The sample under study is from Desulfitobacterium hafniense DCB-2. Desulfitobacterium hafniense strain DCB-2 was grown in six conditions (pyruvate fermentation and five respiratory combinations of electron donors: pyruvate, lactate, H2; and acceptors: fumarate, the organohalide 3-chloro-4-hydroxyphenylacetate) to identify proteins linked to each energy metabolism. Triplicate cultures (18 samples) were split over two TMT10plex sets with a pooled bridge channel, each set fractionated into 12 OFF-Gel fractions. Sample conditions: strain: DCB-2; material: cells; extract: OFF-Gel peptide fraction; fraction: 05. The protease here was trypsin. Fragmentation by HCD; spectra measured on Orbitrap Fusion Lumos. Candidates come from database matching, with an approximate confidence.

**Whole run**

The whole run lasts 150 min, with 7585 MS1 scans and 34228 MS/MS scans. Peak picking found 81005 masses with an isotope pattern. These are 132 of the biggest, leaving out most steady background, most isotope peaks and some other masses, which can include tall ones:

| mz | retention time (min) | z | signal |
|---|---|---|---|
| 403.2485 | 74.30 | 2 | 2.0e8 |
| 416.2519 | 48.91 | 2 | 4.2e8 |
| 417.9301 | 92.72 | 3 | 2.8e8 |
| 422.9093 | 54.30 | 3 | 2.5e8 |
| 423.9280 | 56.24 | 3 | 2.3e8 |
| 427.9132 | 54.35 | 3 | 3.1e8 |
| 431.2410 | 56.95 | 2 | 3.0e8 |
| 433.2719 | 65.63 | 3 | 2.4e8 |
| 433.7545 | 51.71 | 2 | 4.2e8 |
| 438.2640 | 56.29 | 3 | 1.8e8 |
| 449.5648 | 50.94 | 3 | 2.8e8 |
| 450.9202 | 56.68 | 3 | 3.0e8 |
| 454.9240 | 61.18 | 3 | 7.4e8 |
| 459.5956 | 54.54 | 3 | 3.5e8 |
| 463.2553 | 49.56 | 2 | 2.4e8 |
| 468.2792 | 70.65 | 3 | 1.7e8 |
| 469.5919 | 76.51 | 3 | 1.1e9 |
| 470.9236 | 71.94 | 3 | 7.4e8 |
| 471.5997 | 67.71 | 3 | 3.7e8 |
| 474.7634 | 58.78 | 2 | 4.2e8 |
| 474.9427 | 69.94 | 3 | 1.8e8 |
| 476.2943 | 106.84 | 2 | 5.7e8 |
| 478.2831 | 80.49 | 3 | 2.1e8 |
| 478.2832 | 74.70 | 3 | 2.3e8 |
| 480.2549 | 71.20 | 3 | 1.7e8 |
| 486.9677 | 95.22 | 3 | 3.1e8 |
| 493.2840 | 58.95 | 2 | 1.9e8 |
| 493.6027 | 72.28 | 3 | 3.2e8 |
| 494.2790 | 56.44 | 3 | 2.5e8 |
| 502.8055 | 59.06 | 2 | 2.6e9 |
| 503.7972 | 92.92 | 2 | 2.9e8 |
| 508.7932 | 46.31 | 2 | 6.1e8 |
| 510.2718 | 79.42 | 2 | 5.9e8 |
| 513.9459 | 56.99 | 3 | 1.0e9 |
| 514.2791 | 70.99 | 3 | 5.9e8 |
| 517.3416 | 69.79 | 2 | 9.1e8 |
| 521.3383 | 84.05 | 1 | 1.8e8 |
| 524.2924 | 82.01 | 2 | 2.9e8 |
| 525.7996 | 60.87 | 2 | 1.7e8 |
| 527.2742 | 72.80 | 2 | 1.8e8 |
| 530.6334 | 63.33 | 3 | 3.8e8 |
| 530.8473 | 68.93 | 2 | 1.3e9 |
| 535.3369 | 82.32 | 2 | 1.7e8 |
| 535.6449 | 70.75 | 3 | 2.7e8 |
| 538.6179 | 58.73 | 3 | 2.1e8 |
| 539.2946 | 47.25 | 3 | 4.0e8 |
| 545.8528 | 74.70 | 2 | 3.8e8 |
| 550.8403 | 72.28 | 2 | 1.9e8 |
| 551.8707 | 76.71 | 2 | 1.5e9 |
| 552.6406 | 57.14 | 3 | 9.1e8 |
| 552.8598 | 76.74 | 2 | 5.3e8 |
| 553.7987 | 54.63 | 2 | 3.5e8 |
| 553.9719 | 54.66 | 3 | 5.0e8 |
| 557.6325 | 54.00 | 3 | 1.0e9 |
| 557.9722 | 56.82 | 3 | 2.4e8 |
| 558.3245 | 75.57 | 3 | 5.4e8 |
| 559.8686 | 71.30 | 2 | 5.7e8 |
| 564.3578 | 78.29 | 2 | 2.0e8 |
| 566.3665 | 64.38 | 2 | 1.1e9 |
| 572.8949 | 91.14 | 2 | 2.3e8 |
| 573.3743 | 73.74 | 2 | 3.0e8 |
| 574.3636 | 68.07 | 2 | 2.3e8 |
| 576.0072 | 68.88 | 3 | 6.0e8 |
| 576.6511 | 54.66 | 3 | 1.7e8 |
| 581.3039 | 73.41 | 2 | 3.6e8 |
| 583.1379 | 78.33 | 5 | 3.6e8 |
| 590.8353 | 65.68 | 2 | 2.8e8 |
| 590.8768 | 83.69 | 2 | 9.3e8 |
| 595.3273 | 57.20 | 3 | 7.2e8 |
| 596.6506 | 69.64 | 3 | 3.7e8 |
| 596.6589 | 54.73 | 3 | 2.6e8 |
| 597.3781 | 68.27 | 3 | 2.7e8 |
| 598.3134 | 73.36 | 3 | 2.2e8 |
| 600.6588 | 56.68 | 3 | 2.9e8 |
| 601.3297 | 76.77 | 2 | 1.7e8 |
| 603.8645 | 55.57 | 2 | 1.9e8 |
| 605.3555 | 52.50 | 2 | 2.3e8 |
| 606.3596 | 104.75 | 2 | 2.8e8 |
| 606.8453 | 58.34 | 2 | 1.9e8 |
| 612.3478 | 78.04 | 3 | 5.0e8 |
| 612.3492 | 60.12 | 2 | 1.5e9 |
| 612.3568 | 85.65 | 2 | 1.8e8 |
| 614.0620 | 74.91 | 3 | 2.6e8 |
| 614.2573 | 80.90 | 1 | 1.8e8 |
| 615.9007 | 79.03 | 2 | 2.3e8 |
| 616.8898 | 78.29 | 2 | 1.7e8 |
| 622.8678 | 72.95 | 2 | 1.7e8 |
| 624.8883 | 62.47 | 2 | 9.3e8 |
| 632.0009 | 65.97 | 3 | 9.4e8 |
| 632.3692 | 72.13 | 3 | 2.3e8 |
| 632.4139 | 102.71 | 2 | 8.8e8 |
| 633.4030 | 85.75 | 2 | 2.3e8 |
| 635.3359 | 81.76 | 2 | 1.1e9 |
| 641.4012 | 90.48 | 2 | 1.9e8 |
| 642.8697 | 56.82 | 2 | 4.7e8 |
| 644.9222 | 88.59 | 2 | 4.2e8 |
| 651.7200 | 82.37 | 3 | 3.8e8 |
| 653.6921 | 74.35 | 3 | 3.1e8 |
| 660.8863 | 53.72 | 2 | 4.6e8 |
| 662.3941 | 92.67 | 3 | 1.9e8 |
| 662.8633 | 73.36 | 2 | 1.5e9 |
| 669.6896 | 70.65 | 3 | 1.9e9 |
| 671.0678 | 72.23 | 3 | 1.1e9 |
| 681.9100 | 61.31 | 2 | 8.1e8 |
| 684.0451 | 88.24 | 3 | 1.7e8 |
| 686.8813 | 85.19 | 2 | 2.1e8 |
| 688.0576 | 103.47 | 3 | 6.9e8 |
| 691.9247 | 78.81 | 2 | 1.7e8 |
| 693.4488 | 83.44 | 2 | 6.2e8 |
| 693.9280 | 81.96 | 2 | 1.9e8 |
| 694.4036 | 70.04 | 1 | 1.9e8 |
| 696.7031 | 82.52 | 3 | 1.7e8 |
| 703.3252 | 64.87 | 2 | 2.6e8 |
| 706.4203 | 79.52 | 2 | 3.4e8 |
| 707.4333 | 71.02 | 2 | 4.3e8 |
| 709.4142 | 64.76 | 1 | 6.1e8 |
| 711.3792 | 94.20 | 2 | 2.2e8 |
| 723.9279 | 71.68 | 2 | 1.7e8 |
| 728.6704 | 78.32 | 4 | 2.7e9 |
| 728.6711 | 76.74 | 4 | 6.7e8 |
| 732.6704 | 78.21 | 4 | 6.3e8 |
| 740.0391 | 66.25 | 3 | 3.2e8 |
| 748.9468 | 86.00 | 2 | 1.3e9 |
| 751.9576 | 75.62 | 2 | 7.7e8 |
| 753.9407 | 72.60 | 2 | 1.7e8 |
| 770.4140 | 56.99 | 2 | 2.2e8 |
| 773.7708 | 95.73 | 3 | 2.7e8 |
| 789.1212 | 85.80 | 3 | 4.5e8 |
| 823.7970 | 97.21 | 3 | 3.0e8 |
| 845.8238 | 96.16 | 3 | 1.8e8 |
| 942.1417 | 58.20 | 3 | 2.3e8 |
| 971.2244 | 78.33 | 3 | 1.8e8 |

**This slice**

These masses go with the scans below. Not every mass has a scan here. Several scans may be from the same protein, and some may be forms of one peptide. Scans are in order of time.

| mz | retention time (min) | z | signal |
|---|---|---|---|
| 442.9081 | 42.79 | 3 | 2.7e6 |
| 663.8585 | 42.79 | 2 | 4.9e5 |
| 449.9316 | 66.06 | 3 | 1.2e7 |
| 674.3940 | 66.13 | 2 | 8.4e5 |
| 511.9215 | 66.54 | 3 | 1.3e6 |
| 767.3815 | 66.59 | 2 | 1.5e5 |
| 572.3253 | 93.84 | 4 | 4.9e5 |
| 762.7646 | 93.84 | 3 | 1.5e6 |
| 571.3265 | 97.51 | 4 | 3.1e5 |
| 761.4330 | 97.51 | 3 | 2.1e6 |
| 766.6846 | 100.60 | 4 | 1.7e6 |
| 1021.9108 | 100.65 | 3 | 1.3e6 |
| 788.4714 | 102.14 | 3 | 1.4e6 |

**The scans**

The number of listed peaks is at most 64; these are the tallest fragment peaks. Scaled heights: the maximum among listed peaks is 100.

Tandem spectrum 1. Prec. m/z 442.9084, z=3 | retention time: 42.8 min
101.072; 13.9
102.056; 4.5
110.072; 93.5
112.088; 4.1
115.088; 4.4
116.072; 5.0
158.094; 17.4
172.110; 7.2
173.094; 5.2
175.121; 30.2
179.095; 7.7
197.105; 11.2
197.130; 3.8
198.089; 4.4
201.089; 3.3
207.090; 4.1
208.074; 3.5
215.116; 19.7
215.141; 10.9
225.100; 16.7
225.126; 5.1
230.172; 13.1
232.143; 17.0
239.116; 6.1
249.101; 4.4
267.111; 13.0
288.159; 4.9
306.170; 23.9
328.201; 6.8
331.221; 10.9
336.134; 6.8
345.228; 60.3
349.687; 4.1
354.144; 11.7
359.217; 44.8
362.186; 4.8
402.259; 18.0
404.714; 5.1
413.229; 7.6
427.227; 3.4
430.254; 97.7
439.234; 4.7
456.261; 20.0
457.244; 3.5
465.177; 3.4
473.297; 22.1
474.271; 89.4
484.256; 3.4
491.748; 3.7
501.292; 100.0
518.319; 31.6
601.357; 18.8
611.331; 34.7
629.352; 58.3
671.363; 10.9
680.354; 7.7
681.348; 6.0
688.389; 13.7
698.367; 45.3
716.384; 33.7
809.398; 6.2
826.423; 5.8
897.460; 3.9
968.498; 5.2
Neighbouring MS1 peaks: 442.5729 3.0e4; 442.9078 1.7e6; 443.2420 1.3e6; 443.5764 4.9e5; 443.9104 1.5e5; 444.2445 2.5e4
Top candidate: (tmt)-EAAQSHELGR
ID confidence: 99%
Fragment ions:
* 175.121 = y1 +R
* 232.143 = y2 +G
* 345.228 = y3 +L
* 474.271 = y4 +E
* 611.331 = y5 +H
* 306.170 = y5^2
* 698.367 = y6 +S
* 349.687 = y6^2
* 826.423 = y7 +Q
* 897.460 = y8 +A
* 968.498 = y9 +A
* 359.217 = b1 +(tmt)-E
* 430.254 = b2 +A
* 501.292 = b3 +A
* 629.352 = b4 +Q
* 716.384 = b5 +S
* 427.227 = b6^2 +H
* 491.748 = b7^2 +E
* 158.094 = y1-17
* 215.116 = y2-17
* 328.201 = y3-17
* 456.261 = y4-18
* 457.244 = y4-17
* 680.354 = y6-18
* 809.398 = y7-17
* 404.714 = y7-18^2
* 331.221 = a1
* 402.259 = a2
* 473.297 = a3
* 601.357 = a4
* 688.389 = a5
* 197.105 = int. SH-28
* 207.090 = int. SH-18
* 225.100 = int. SH
* 239.116 = int. HE-28
* 249.101 = int. HE-18
* 267.111 = int. HE
* 336.134 = int. SHE-18
* 354.144 = int. SHE
* 101.072 = Q immonium
* 102.056 = E immonium
* 110.072 = H immonium
* 112.088 = R-17 immonium
* 230.172 = tag ion

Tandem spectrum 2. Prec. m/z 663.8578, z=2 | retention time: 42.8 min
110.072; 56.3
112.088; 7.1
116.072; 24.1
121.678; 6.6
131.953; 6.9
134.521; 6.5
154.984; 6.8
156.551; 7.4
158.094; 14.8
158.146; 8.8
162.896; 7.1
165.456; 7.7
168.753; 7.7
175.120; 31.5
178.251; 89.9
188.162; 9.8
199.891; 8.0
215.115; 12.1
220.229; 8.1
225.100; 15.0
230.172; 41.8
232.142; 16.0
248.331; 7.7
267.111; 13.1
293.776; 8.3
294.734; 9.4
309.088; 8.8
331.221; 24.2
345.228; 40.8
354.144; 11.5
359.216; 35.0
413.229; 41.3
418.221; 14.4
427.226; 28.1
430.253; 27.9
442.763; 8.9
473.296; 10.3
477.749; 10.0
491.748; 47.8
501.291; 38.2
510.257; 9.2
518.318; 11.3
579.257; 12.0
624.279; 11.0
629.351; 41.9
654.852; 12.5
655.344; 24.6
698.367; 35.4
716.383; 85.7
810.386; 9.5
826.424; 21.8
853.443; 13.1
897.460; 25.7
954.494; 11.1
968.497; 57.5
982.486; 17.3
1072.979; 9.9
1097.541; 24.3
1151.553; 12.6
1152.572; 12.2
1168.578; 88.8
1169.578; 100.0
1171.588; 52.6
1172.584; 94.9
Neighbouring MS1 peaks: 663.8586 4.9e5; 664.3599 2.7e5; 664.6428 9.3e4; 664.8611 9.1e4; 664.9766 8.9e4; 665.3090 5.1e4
Same neutral mass as scan 1, in a different charge state and at about the same time. Recurring here: scan 1's b7^2, y1, y2, y3, y6, y7, y8 and y9.
Top candidate: (tmt)-EAAQSHELGR
ID confidence: 99%
Fragment ions:
* 175.120 = y1 +R
* 232.142 = y2 +G
* 345.228 = y3 +L
* 698.367 = y6 +SHE
* 826.424 = y7 +Q
* 897.460 = y8 +A
* 968.497 = y9 +A
* 359.216 = b1 +(tmt)-E
* 430.253 = b2 +A
* 501.291 = b3 +A
* 629.351 = b4 +Q
* 716.383 = b5 +S
* 853.443 = b6 +H
* 427.226 = b6^2
* 982.486 = b7 +E
* 491.748 = b7^2
* 158.094 = y1-17
* 215.115 = y2-17
* 418.221 = b6-18^2
* 331.221 = a1
* 473.296 = a3
* 954.494 = a7
* 654.852 = p-18^2
* 655.344 = p-17^2
* 225.100 = int. SH
* 267.111 = int. HE
* 354.144 = int. SHE
* 110.072 = H immonium
* 112.088 = R-17 immonium
* 230.172 = tag ion

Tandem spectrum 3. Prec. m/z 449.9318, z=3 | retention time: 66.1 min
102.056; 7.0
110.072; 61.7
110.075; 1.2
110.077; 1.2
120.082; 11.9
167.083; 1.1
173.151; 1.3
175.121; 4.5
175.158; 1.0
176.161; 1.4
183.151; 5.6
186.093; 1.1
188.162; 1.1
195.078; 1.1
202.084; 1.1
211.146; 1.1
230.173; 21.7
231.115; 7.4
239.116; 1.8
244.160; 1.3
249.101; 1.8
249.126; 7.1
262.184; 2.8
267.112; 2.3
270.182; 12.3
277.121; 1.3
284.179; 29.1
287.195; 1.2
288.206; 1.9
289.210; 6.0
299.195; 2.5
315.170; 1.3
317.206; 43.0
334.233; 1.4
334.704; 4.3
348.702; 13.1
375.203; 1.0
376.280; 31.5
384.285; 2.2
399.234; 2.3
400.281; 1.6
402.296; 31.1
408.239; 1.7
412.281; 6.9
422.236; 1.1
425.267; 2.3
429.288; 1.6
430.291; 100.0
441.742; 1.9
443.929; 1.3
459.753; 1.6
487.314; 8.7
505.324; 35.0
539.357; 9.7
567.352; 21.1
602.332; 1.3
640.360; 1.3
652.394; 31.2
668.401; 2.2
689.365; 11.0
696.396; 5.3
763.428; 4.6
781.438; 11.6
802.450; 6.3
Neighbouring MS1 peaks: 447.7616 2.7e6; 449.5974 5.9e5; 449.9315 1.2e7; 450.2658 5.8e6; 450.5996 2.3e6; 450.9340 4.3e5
Top candidate: (tmt)-SIHEFEK(tmt)
ID confidence: 99%
Fragment ions:
* 376.280 = y1 +K(tmt)
* 505.324 = y2 +E
* 652.394 = y3 +F
* 781.438 = y4 +E
* 459.753 = y5^2 +H
* 317.206 = b1 +(tmt)-S
* 430.291 = b2 +I
* 567.352 = b3 +H
* 284.179 = b3^2
* 696.396 = b4 +E
* 348.702 = b4^2
* 422.236 = b5^2 +F
* 487.314 = y2-18
* 244.160 = y2-18^2
* 763.428 = y4-18
* 412.281 = b2-18
* 289.210 = a1
* 402.296 = a2
* 539.357 = a3
* 668.401 = a4
* 443.929 = p-18^3
* 239.116 = int. HE-28
* 249.101 = int. HE-18
* 249.126 = int. EF-28
* 267.112 = int. HE
* 277.121 = int. EF
* 102.056 = E immonium
* 110.072 = H immonium
* 120.082 = F immonium
* 230.173 = tag ion

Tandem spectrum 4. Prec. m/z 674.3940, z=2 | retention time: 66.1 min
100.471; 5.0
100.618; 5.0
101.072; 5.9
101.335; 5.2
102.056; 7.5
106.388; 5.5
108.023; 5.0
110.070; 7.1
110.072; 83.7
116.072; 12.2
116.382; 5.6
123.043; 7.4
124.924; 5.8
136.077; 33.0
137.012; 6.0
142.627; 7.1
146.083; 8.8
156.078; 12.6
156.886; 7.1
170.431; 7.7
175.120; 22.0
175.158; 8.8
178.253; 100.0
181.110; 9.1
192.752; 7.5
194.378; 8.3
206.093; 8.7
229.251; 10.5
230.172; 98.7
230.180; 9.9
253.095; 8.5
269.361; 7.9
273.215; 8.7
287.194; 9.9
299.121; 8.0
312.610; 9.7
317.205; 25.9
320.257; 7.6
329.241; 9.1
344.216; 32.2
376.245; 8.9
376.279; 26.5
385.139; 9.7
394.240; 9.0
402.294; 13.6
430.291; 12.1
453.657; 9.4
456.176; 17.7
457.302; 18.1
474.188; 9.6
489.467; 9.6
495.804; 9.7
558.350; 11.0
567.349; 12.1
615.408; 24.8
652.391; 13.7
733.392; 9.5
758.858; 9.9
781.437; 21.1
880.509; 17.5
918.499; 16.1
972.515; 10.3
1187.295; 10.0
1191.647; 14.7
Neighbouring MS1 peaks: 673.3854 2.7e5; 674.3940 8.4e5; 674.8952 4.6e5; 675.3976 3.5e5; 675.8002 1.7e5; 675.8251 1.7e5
Same neutral mass as scan 3, in a different charge state and at about the same time. Recurring here: that scan's b1, b2, b3, y1, y3 and y4.
Top candidate: (tmt)-SIHEFEK(tmt)
ID confidence: 90%
Fragment ions:
* 376.279 = y1 +K(tmt)
* 652.391 = y3 +FE
* 781.437 = y4 +E
* 918.499 = y5 +H
* 317.205 = b1 +(tmt)-S
* 430.291 = b2 +I
* 567.349 = b3 +H
* 972.515 = b6 +EFE
* 402.294 = a2
* 102.056 = E immonium
* 110.072 = H immonium
* 230.172 = tag ion

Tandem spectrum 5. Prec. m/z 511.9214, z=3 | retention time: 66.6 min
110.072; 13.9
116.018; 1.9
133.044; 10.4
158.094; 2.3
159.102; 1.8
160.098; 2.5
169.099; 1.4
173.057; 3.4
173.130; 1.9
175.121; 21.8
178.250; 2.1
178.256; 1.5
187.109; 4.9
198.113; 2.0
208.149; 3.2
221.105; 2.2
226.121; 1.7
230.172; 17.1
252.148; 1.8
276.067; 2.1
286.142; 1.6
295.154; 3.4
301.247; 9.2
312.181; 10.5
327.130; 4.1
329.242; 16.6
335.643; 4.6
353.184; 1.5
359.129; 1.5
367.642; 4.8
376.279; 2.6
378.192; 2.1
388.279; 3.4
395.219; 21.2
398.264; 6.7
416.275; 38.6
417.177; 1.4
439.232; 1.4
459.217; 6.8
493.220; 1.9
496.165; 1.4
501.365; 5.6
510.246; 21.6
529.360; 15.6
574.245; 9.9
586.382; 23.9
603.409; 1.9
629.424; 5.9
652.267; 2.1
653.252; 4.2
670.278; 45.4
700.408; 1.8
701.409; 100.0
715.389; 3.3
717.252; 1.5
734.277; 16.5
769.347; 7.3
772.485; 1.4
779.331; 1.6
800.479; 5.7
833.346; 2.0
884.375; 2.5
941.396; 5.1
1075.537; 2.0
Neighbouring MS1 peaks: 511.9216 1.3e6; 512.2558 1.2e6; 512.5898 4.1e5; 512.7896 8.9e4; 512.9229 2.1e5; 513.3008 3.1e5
Top candidate: (tmt)-VSLGDVC(cam)DM(ox)HR
ID confidence: 99%
Fragment ions:
* 175.121 = y1 +R
* 312.181 = y2 +H
* 459.217 = y3 +M(ox)
* 574.245 = y4 +D
* 734.277 = y5 +C(cam)
* 367.642 = y5^2
* 833.346 = y6 +V
* 417.177 = y6^2
* 329.242 = b1 +(tmt)-V
* 416.275 = b2 +S
* 529.360 = b3 +L
* 586.382 = b4 +G
* 701.409 = b5 +D
* 800.479 = b6 +V
* 1075.537 = b8 +C(cam)D
* 158.094 = y1-17
* 295.154 = y2-17
* 395.219 = y3-64
* 510.246 = y4-64
* 670.278 = y5-64
* 717.252 = y5-17
* 335.643 = y5-64^2
* 359.129 = y5-17^2
* 769.347 = y6-64
* 884.375 = y7-64
* 941.396 = y8-64
* 398.264 = b2-18
* 301.247 = a1
* 388.279 = a2
* 501.365 = a3
* 772.485 = a6
* 173.057 = int. GD
* 276.067 = int. C(cam)D
* 286.142 = int. LGD
* 110.072 = H immonium
* 133.044 = C(cam) immonium
* 230.172 = tag ion

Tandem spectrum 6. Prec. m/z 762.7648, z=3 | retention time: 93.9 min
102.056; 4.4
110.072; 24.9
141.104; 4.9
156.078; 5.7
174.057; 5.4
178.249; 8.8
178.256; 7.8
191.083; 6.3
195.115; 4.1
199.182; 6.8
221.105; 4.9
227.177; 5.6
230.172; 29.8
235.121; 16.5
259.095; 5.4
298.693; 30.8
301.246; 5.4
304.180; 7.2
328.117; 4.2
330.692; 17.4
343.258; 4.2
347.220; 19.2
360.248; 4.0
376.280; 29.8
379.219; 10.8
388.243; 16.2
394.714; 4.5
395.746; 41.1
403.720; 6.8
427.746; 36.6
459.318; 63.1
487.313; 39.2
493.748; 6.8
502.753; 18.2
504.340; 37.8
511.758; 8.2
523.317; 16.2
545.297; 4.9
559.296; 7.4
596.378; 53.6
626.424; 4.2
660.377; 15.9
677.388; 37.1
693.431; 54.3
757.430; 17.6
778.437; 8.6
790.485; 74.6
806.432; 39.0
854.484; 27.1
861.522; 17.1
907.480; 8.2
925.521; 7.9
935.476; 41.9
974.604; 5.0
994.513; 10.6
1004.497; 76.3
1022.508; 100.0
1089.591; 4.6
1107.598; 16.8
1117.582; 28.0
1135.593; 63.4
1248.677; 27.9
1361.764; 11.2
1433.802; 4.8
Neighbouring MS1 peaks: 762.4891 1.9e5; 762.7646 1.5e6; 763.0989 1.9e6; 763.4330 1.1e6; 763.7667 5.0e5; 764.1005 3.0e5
Top candidate: (tmt)-GTVW(kyn)EESIILAPPHM(ox)K(tmt)
ID confidence: 90%
Fragment ions:
* 376.280 = y1 +K(tmt)
* 523.317 = y2 +M(ox)
* 660.377 = y3 +H
* 330.692 = y3^2
* 757.430 = y4 +P
* 379.219 = y4^2
* 854.484 = y5 +P
* 427.746 = y5^2
* 925.521 = y6 +A
* 388.243 = b2 +(tmt)-GT
* 487.313 = b3 +V
* 677.388 = b4 +W(kyn)
* 806.432 = b5 +E
* 935.476 = b6 +E
* 1022.508 = b7 +S
* 1135.593 = b8 +I
* 1248.677 = b9 +I
* 1361.764 = b10 +L
* 596.378 = y3-64
* 298.693 = y3-64^2
* 693.431 = y4-64
* 347.220 = y4-64^2
* 790.485 = y5-64
* 395.746 = y5-64^2
* 861.522 = y6-64
* 974.604 = y7-64
* 1004.497 = b7-18
* 1117.582 = b8-18
* 360.248 = a2
* 459.318 = a3
* 778.437 = a5
* 907.480 = a6
* 994.513 = a7
* 1107.598 = a8
* 195.115 = int. PP
* 199.182 = int. II-28
* 227.177 = int. II
* 235.121 = int. PH
* 259.095 = int. EE
* 102.056 = E immonium
* 110.072 = H immonium
* 230.172 = tag ion

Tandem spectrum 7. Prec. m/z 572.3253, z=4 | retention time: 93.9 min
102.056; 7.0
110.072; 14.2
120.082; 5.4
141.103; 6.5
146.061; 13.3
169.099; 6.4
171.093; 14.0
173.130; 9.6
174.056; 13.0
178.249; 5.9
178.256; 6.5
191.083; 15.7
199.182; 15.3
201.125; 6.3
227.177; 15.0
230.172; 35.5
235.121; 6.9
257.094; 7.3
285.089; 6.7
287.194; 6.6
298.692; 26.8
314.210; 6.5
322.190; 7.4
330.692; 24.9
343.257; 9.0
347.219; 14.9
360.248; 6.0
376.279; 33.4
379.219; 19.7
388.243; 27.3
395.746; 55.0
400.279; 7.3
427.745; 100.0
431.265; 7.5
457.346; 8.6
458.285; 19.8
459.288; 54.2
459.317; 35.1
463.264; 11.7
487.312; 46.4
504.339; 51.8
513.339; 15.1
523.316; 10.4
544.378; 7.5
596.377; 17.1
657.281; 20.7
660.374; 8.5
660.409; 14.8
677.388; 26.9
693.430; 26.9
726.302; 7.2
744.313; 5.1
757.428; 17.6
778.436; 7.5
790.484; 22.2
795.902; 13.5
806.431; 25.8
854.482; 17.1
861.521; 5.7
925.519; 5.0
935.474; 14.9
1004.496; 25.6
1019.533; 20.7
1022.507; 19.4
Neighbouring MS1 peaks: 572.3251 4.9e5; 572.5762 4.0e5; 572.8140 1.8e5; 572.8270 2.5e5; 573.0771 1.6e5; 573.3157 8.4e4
The same neutral mass as scan 6, at another charge and at about the same time. Shared peaks include that scan's y2, y3, y3^2, y4, y4^2, y5, y5^2 and y6.
Top candidate: (tmt)-GTVW(kyn)EESIILAPPHM(ox)K(tmt)
ID confidence: 90%
Fragment ions:
* 376.279 = y1 +K(tmt)
* 523.316 = y2 +M(ox)
* 660.374 = y3 +H
* 330.692 = y3^2
* 757.428 = y4 +P
* 379.219 = y4^2
* 854.482 = y5 +P
* 427.745 = y5^2
* 925.519 = y6 +A
* 463.264 = y6^2
* 287.194 = b1 +(tmt)-G
* 388.243 = b2 +T
* 487.312 = b3 +V
* 677.388 = b4 +W(kyn)
* 806.431 = b5 +E
* 935.474 = b6 +E
* 1022.507 = b7 +S
* 596.377 = y3-64
* 298.692 = y3-64^2
* 693.430 = y4-64
* 347.219 = y4-64^2
* 790.484 = y5-64
* 395.746 = y5-64^2
* 861.521 = y6-64
* 431.265 = y6-64^2
* 1004.496 = b7-18
* 360.248 = a2
* 459.317 = a3
* 778.436 = a5
* 141.103 = int. AP-28
* 169.099 = int. AP
* 173.130 = int. TV-28
* 199.182 = int. II-28
* 201.125 = int. TV
* 227.177 = int. II
* 235.121 = int. PH
* 314.210 = int. SII
* 102.056 = E immonium
* 110.072 = H immonium
* 230.172 = tag ion

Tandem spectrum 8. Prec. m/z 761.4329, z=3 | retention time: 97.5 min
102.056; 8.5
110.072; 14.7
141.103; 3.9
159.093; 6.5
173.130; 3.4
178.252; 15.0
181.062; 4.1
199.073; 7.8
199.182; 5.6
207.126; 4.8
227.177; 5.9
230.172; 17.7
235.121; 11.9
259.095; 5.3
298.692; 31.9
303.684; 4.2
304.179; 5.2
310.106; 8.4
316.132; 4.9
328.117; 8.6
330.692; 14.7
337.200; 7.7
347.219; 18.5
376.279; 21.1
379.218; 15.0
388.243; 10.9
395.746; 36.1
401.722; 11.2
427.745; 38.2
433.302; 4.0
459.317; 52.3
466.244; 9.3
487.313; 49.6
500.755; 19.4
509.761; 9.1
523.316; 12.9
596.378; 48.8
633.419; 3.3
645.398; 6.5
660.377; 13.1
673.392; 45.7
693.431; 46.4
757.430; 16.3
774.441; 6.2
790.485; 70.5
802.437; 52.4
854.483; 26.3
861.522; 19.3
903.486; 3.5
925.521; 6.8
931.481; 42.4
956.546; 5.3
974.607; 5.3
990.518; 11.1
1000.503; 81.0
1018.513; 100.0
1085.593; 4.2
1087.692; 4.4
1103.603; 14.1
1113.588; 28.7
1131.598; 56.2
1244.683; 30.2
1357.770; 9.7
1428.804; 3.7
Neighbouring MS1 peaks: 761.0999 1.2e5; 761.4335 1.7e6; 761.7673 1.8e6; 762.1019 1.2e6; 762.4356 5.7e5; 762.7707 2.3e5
Compared with scan 7, this peptide measures about 4.00 Da lighter. Shared peaks include that scan's y2, y3, y3^2, y4, y4^2, y5, y5^2 and y6. Shifted by that mass: scan 7's b4 to 673.392, b5 to 802.437, b6 to 931.481, b7 to 1018.513.
Top candidate: (tmt)-GTVWEESIILAPPHM(ox)K(tmt)
ID confidence: 99%
Fragment ions:
* 376.279 = y1 +K(tmt)
* 523.316 = y2 +M(ox)
* 660.377 = y3 +H
* 330.692 = y3^2
* 757.430 = y4 +P
* 379.218 = y4^2
* 854.483 = y5 +P
* 427.745 = y5^2
* 925.521 = y6 +A
* 388.243 = b2 +(tmt)-GT
* 487.313 = b3 +V
* 673.392 = b4 +W
* 802.437 = b5 +E
* 931.481 = b6 +E
* 1018.513 = b7 +S
* 1131.598 = b8 +I
* 1244.683 = b9 +I
* 1357.770 = b10 +L
* 1428.804 = b11 +A
* 596.378 = y3-64
* 298.692 = y3-64^2
* 693.431 = y4-64
* 347.219 = y4-64^2
* 790.485 = y5-64
* 395.746 = y5-64^2
* 861.522 = y6-64
* 974.607 = y7-64
* 1087.692 = y8-64
* 1000.503 = b7-18
* 1113.588 = b8-18
* 459.317 = a3
* 645.398 = a4
* 774.441 = a5
* 903.486 = a6
* 990.518 = a7
* 1103.603 = a8
* 199.182 = int. II-28
* 207.126 = int. PH-28
* 227.177 = int. II
* 235.121 = int. PH
* 259.095 = int. EE
* 316.132 = int. WE
* 102.056 = E immonium
* 110.072 = H immonium
* 159.093 = W immonium
* 230.172 = tag ion

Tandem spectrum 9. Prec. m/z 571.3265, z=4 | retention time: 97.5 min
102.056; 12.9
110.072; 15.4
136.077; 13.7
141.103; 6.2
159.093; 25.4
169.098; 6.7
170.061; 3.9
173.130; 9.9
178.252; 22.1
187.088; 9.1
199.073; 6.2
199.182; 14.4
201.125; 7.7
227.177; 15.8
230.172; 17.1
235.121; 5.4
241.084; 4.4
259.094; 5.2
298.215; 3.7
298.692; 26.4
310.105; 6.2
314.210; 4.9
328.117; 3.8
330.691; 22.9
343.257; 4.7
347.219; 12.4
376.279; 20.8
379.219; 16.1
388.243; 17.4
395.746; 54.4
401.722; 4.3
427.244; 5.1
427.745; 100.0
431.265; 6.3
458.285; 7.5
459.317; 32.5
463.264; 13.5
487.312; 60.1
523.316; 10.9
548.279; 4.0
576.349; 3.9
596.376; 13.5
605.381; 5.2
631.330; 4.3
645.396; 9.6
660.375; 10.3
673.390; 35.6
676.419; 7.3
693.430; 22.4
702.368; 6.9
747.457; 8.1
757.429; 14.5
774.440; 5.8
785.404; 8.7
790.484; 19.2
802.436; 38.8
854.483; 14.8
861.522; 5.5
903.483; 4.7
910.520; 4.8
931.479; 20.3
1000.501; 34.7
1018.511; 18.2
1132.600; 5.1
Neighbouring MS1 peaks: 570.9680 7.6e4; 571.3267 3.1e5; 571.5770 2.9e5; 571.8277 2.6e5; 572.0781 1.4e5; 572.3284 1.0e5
The same neutral mass as scan 8, at another charge and at about the same time. Shared peaks include that scan's y1, y2, y3, y3^2, y4, y4^2, y5 and y5^2.
Top candidate: (tmt)-GTVWEESIILAPPHM(ox)K(tmt)
ID confidence: 99%
Fragment ions:
* 376.279 = y1 +K(tmt)
* 523.316 = y2 +M(ox)
* 660.375 = y3 +H
* 330.691 = y3^2
* 757.429 = y4 +P
* 379.219 = y4^2
* 854.483 = y5 +P
* 427.745 = y5^2
* 463.264 = y6^2 +A
* 576.349 = y8^2 +IL
* 388.243 = b2 +(tmt)-GT
* 487.312 = b3 +V
* 673.390 = b4 +W
* 802.436 = b5 +E
* 931.479 = b6 +E
* 1018.511 = b7 +S
* 596.376 = y3-64
* 298.692 = y3-64^2
* 693.430 = y4-64
* 347.219 = y4-64^2
* 790.484 = y5-64
* 395.746 = y5-64^2
* 861.522 = y6-64
* 431.265 = y6-64^2
* 1000.501 = b7-18
* 459.317 = a3
* 645.396 = a4
* 774.440 = a5
* 903.483 = a6
* 141.103 = int. AP-28
* 169.098 = int. AP
* 173.130 = int. TV-28
* 199.182 = int. II-28
* 201.125 = int. TV
* 227.177 = int. II
* 235.121 = int. PH
* 241.084 = int. EE-18
* 259.094 = int. EE
* 298.215 = int. ILA
* 314.210 = int. SII
* 102.056 = E immonium
* 110.072 = H immonium
* 159.093 = W immonium
* 230.172 = tag ion

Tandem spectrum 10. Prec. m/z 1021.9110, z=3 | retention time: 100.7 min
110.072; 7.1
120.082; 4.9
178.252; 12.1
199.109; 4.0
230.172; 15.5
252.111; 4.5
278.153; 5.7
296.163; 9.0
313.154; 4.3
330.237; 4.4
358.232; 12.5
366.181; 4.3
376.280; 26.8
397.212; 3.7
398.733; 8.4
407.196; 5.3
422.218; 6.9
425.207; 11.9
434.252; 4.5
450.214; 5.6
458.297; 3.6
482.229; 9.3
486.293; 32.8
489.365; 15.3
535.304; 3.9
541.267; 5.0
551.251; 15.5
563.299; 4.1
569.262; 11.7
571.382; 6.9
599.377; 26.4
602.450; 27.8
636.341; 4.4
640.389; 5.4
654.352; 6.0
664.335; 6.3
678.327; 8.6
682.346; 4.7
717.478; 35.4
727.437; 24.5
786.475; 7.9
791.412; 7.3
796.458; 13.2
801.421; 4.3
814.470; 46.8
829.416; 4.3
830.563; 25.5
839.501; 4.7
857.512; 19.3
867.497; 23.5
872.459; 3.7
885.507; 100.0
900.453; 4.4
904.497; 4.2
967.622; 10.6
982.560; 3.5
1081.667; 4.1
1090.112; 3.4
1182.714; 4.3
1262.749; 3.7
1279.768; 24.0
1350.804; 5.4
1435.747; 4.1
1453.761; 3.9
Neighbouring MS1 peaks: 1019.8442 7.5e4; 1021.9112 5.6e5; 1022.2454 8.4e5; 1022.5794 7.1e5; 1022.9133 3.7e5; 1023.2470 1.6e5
Top candidate: (tmt)-QQIQSAPPTEGSLFAPTNHLDLIK(tmt)
ID confidence: 99%
Fragment ions:
* 376.280 = y1 +K(tmt)
* 489.365 = y2 +I
* 602.450 = y3 +L
* 717.478 = y4 +D
* 830.563 = y5 +L
* 967.622 = y6 +H
* 1081.667 = y7 +N
* 1182.714 = y8 +T
* 1279.768 = y9 +P
* 640.389 = y9^2
* 1350.804 = y10 +A
* 1090.112 = y18^2
* 358.232 = b1 +(tmt)-Q
* 486.293 = b2 +Q
* 599.377 = b3 +I
* 727.437 = b4 +Q
* 814.470 = b5 +S
* 885.507 = b6 +A
* 982.560 = b7 +P
* 1453.761 = b12
* 1262.749 = y9-17
* 796.458 = b5-18
* 867.497 = b6-18
* 1435.747 = b12-18
* 330.237 = a1
* 458.297 = a2
* 571.382 = a3
* 786.475 = a5
* 857.512 = a6
* 199.109 = int. PT
* 252.111 = int. NH
* 278.153 = int. PPT-18
* 296.163 = int. PPT
* 313.154 = int. PTN
* 366.181 = int. HLD
* 425.207 = int. PPTE
* 450.214 = int. PTNH
* 482.229 = int. PPTEG
* 563.299 = int. PTNHL
* 569.262 = int. PPTEGS
* 678.327 = int. PTNHLD
* 110.072 = H immonium
* 120.082 = F immonium
* 230.172 = tag ion

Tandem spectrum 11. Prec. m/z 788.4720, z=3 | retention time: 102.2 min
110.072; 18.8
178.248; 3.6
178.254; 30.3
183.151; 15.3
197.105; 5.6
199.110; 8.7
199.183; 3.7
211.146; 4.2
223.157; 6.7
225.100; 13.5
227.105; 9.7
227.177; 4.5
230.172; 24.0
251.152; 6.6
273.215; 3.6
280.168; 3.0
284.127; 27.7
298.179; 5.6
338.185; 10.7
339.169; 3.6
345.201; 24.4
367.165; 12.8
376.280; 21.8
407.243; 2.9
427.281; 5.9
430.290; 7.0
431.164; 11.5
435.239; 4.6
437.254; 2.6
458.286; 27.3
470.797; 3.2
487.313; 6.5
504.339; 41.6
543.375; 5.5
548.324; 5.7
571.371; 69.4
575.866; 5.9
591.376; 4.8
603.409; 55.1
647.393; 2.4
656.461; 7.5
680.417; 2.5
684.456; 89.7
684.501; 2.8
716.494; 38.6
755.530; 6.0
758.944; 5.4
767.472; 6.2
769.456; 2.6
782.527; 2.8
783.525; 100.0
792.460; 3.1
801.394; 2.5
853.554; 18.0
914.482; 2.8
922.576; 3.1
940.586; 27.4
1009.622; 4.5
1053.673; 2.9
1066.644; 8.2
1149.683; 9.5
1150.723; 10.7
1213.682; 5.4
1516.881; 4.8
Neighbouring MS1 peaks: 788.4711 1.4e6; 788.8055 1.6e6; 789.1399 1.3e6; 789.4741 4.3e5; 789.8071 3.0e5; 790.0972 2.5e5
Top candidate: (tmt)-DILIVPEGM(ox)PISHLVQK(tmt)
ID confidence: 99%
Fragment ions:
* 376.280 = y1 +K(tmt)
* 504.339 = y2 +Q
* 603.409 = y3 +V
* 716.494 = y4 +L
* 853.554 = y5 +H
* 427.281 = y5^2
* 940.586 = y6 +S
* 470.797 = y6^2
* 1053.673 = y7 +I
* 1150.723 = y8 +P
* 575.866 = y8^2
* 345.201 = b1 +(tmt)-D
* 458.286 = b2 +I
* 571.371 = b3 +L
* 684.456 = b4 +I
* 783.525 = b5 +V
* 1009.622 = b7 +PE
* 1066.644 = b8 +G
* 1213.682 = b9 +M(ox)
* 487.313 = y2-17
* 922.576 = y6-18
* 1516.881 = y12-64
* 1149.683 = b9-64
* 430.290 = a2
* 543.375 = a3
* 656.461 = a4
* 755.530 = a5
* 183.151 = int. PI-28
* 197.105 = int. SH-28
* 199.110 = int. PE-28
* 199.183 = int. IL-28
* 211.146 = int. PI
* 223.157 = int. HL-28
* 225.100 = int. SH
* 227.105 = int. PE
* 227.177 = int. IL
* 251.152 = int. HL
* 280.168 = int. PIS-18
* 284.127 = int. PEG
* 298.179 = int. PIS
* 338.185 = int. ISH
* 431.164 = int. PEGM(ox)
* 435.239 = int. PISH
* 437.254 = int. SHLV
* 548.324 = int. PISHL
* 647.393 = int. PISHLV
* 110.072 = H immonium
* 230.172 = tag ion

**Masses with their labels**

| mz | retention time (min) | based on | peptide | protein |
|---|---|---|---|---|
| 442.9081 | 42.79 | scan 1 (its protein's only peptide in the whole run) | (tmt)-EAAQSHELGR | GntR domain protein (B8FPA3) (rests on one peptide) |
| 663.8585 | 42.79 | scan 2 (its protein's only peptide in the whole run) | (tmt)-EAAQSHELGR | GntR domain protein (B8FPA3) (rests on one peptide) |
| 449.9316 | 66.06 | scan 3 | (tmt)-SIHEFEK(tmt) | Transcriptional regulator, LysR family (B8FSM5) |
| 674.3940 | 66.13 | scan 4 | (tmt)-SIHEFEK(tmt) | Transcriptional regulator, LysR family (B8FSM5) |
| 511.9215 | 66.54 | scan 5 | (tmt)-VSLGDVC(cam)DM(ox)HR | Transcriptional regulator, LysR family (B8FSM5) |
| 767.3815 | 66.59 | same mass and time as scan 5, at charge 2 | (tmt)-VSLGDVC(cam)DM(ox)HR | Transcriptional regulator, LysR family (B8FSM5) |
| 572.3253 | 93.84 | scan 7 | (tmt)-GTVW(kyn)EESIILAPPHM(ox)K(tmt) | DEAD/DEAH box helicase domain protein (B8G035) |
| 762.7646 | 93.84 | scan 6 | (tmt)-GTVW(kyn)EESIILAPPHM(ox)K(tmt) | DEAD/DEAH box helicase domain protein (B8G035) |
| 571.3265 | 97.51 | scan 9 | (tmt)-GTVWEESIILAPPHM(ox)K(tmt) | DEAD/DEAH box helicase domain protein (B8G035) |
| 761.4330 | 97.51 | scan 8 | (tmt)-GTVWEESIILAPPHM(ox)K(tmt) | DEAD/DEAH box helicase domain protein (B8G035) |
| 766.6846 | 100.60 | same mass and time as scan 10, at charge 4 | (tmt)-QQIQSAPPTEGSLFAPTNHLDLIK(tmt) | DEAD/DEAH box helicase domain protein (B8G035) |
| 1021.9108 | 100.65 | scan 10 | (tmt)-QQIQSAPPTEGSLFAPTNHLDLIK(tmt) | DEAD/DEAH box helicase domain protein (B8G035) |
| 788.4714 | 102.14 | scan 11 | (tmt)-DILIVPEGM(ox)PISHLVQK(tmt) | Uncharacterized protein (B8G2E5) |

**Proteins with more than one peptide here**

- Scans 3, 4 and 5: 2 peptides of Transcriptional regulator, LysR family (Dhaf_2202, B8FSM5). These scans cover residues 35-41 and 193-203 of its 293 residues.
- Scans 6, 7, 8, 9 and 10: 2 peptides of DEAD/DEAH box helicase domain protein (Dhaf_3073, B8G035). These scans cover residues 148-163 and 224-247 of its 762 residues.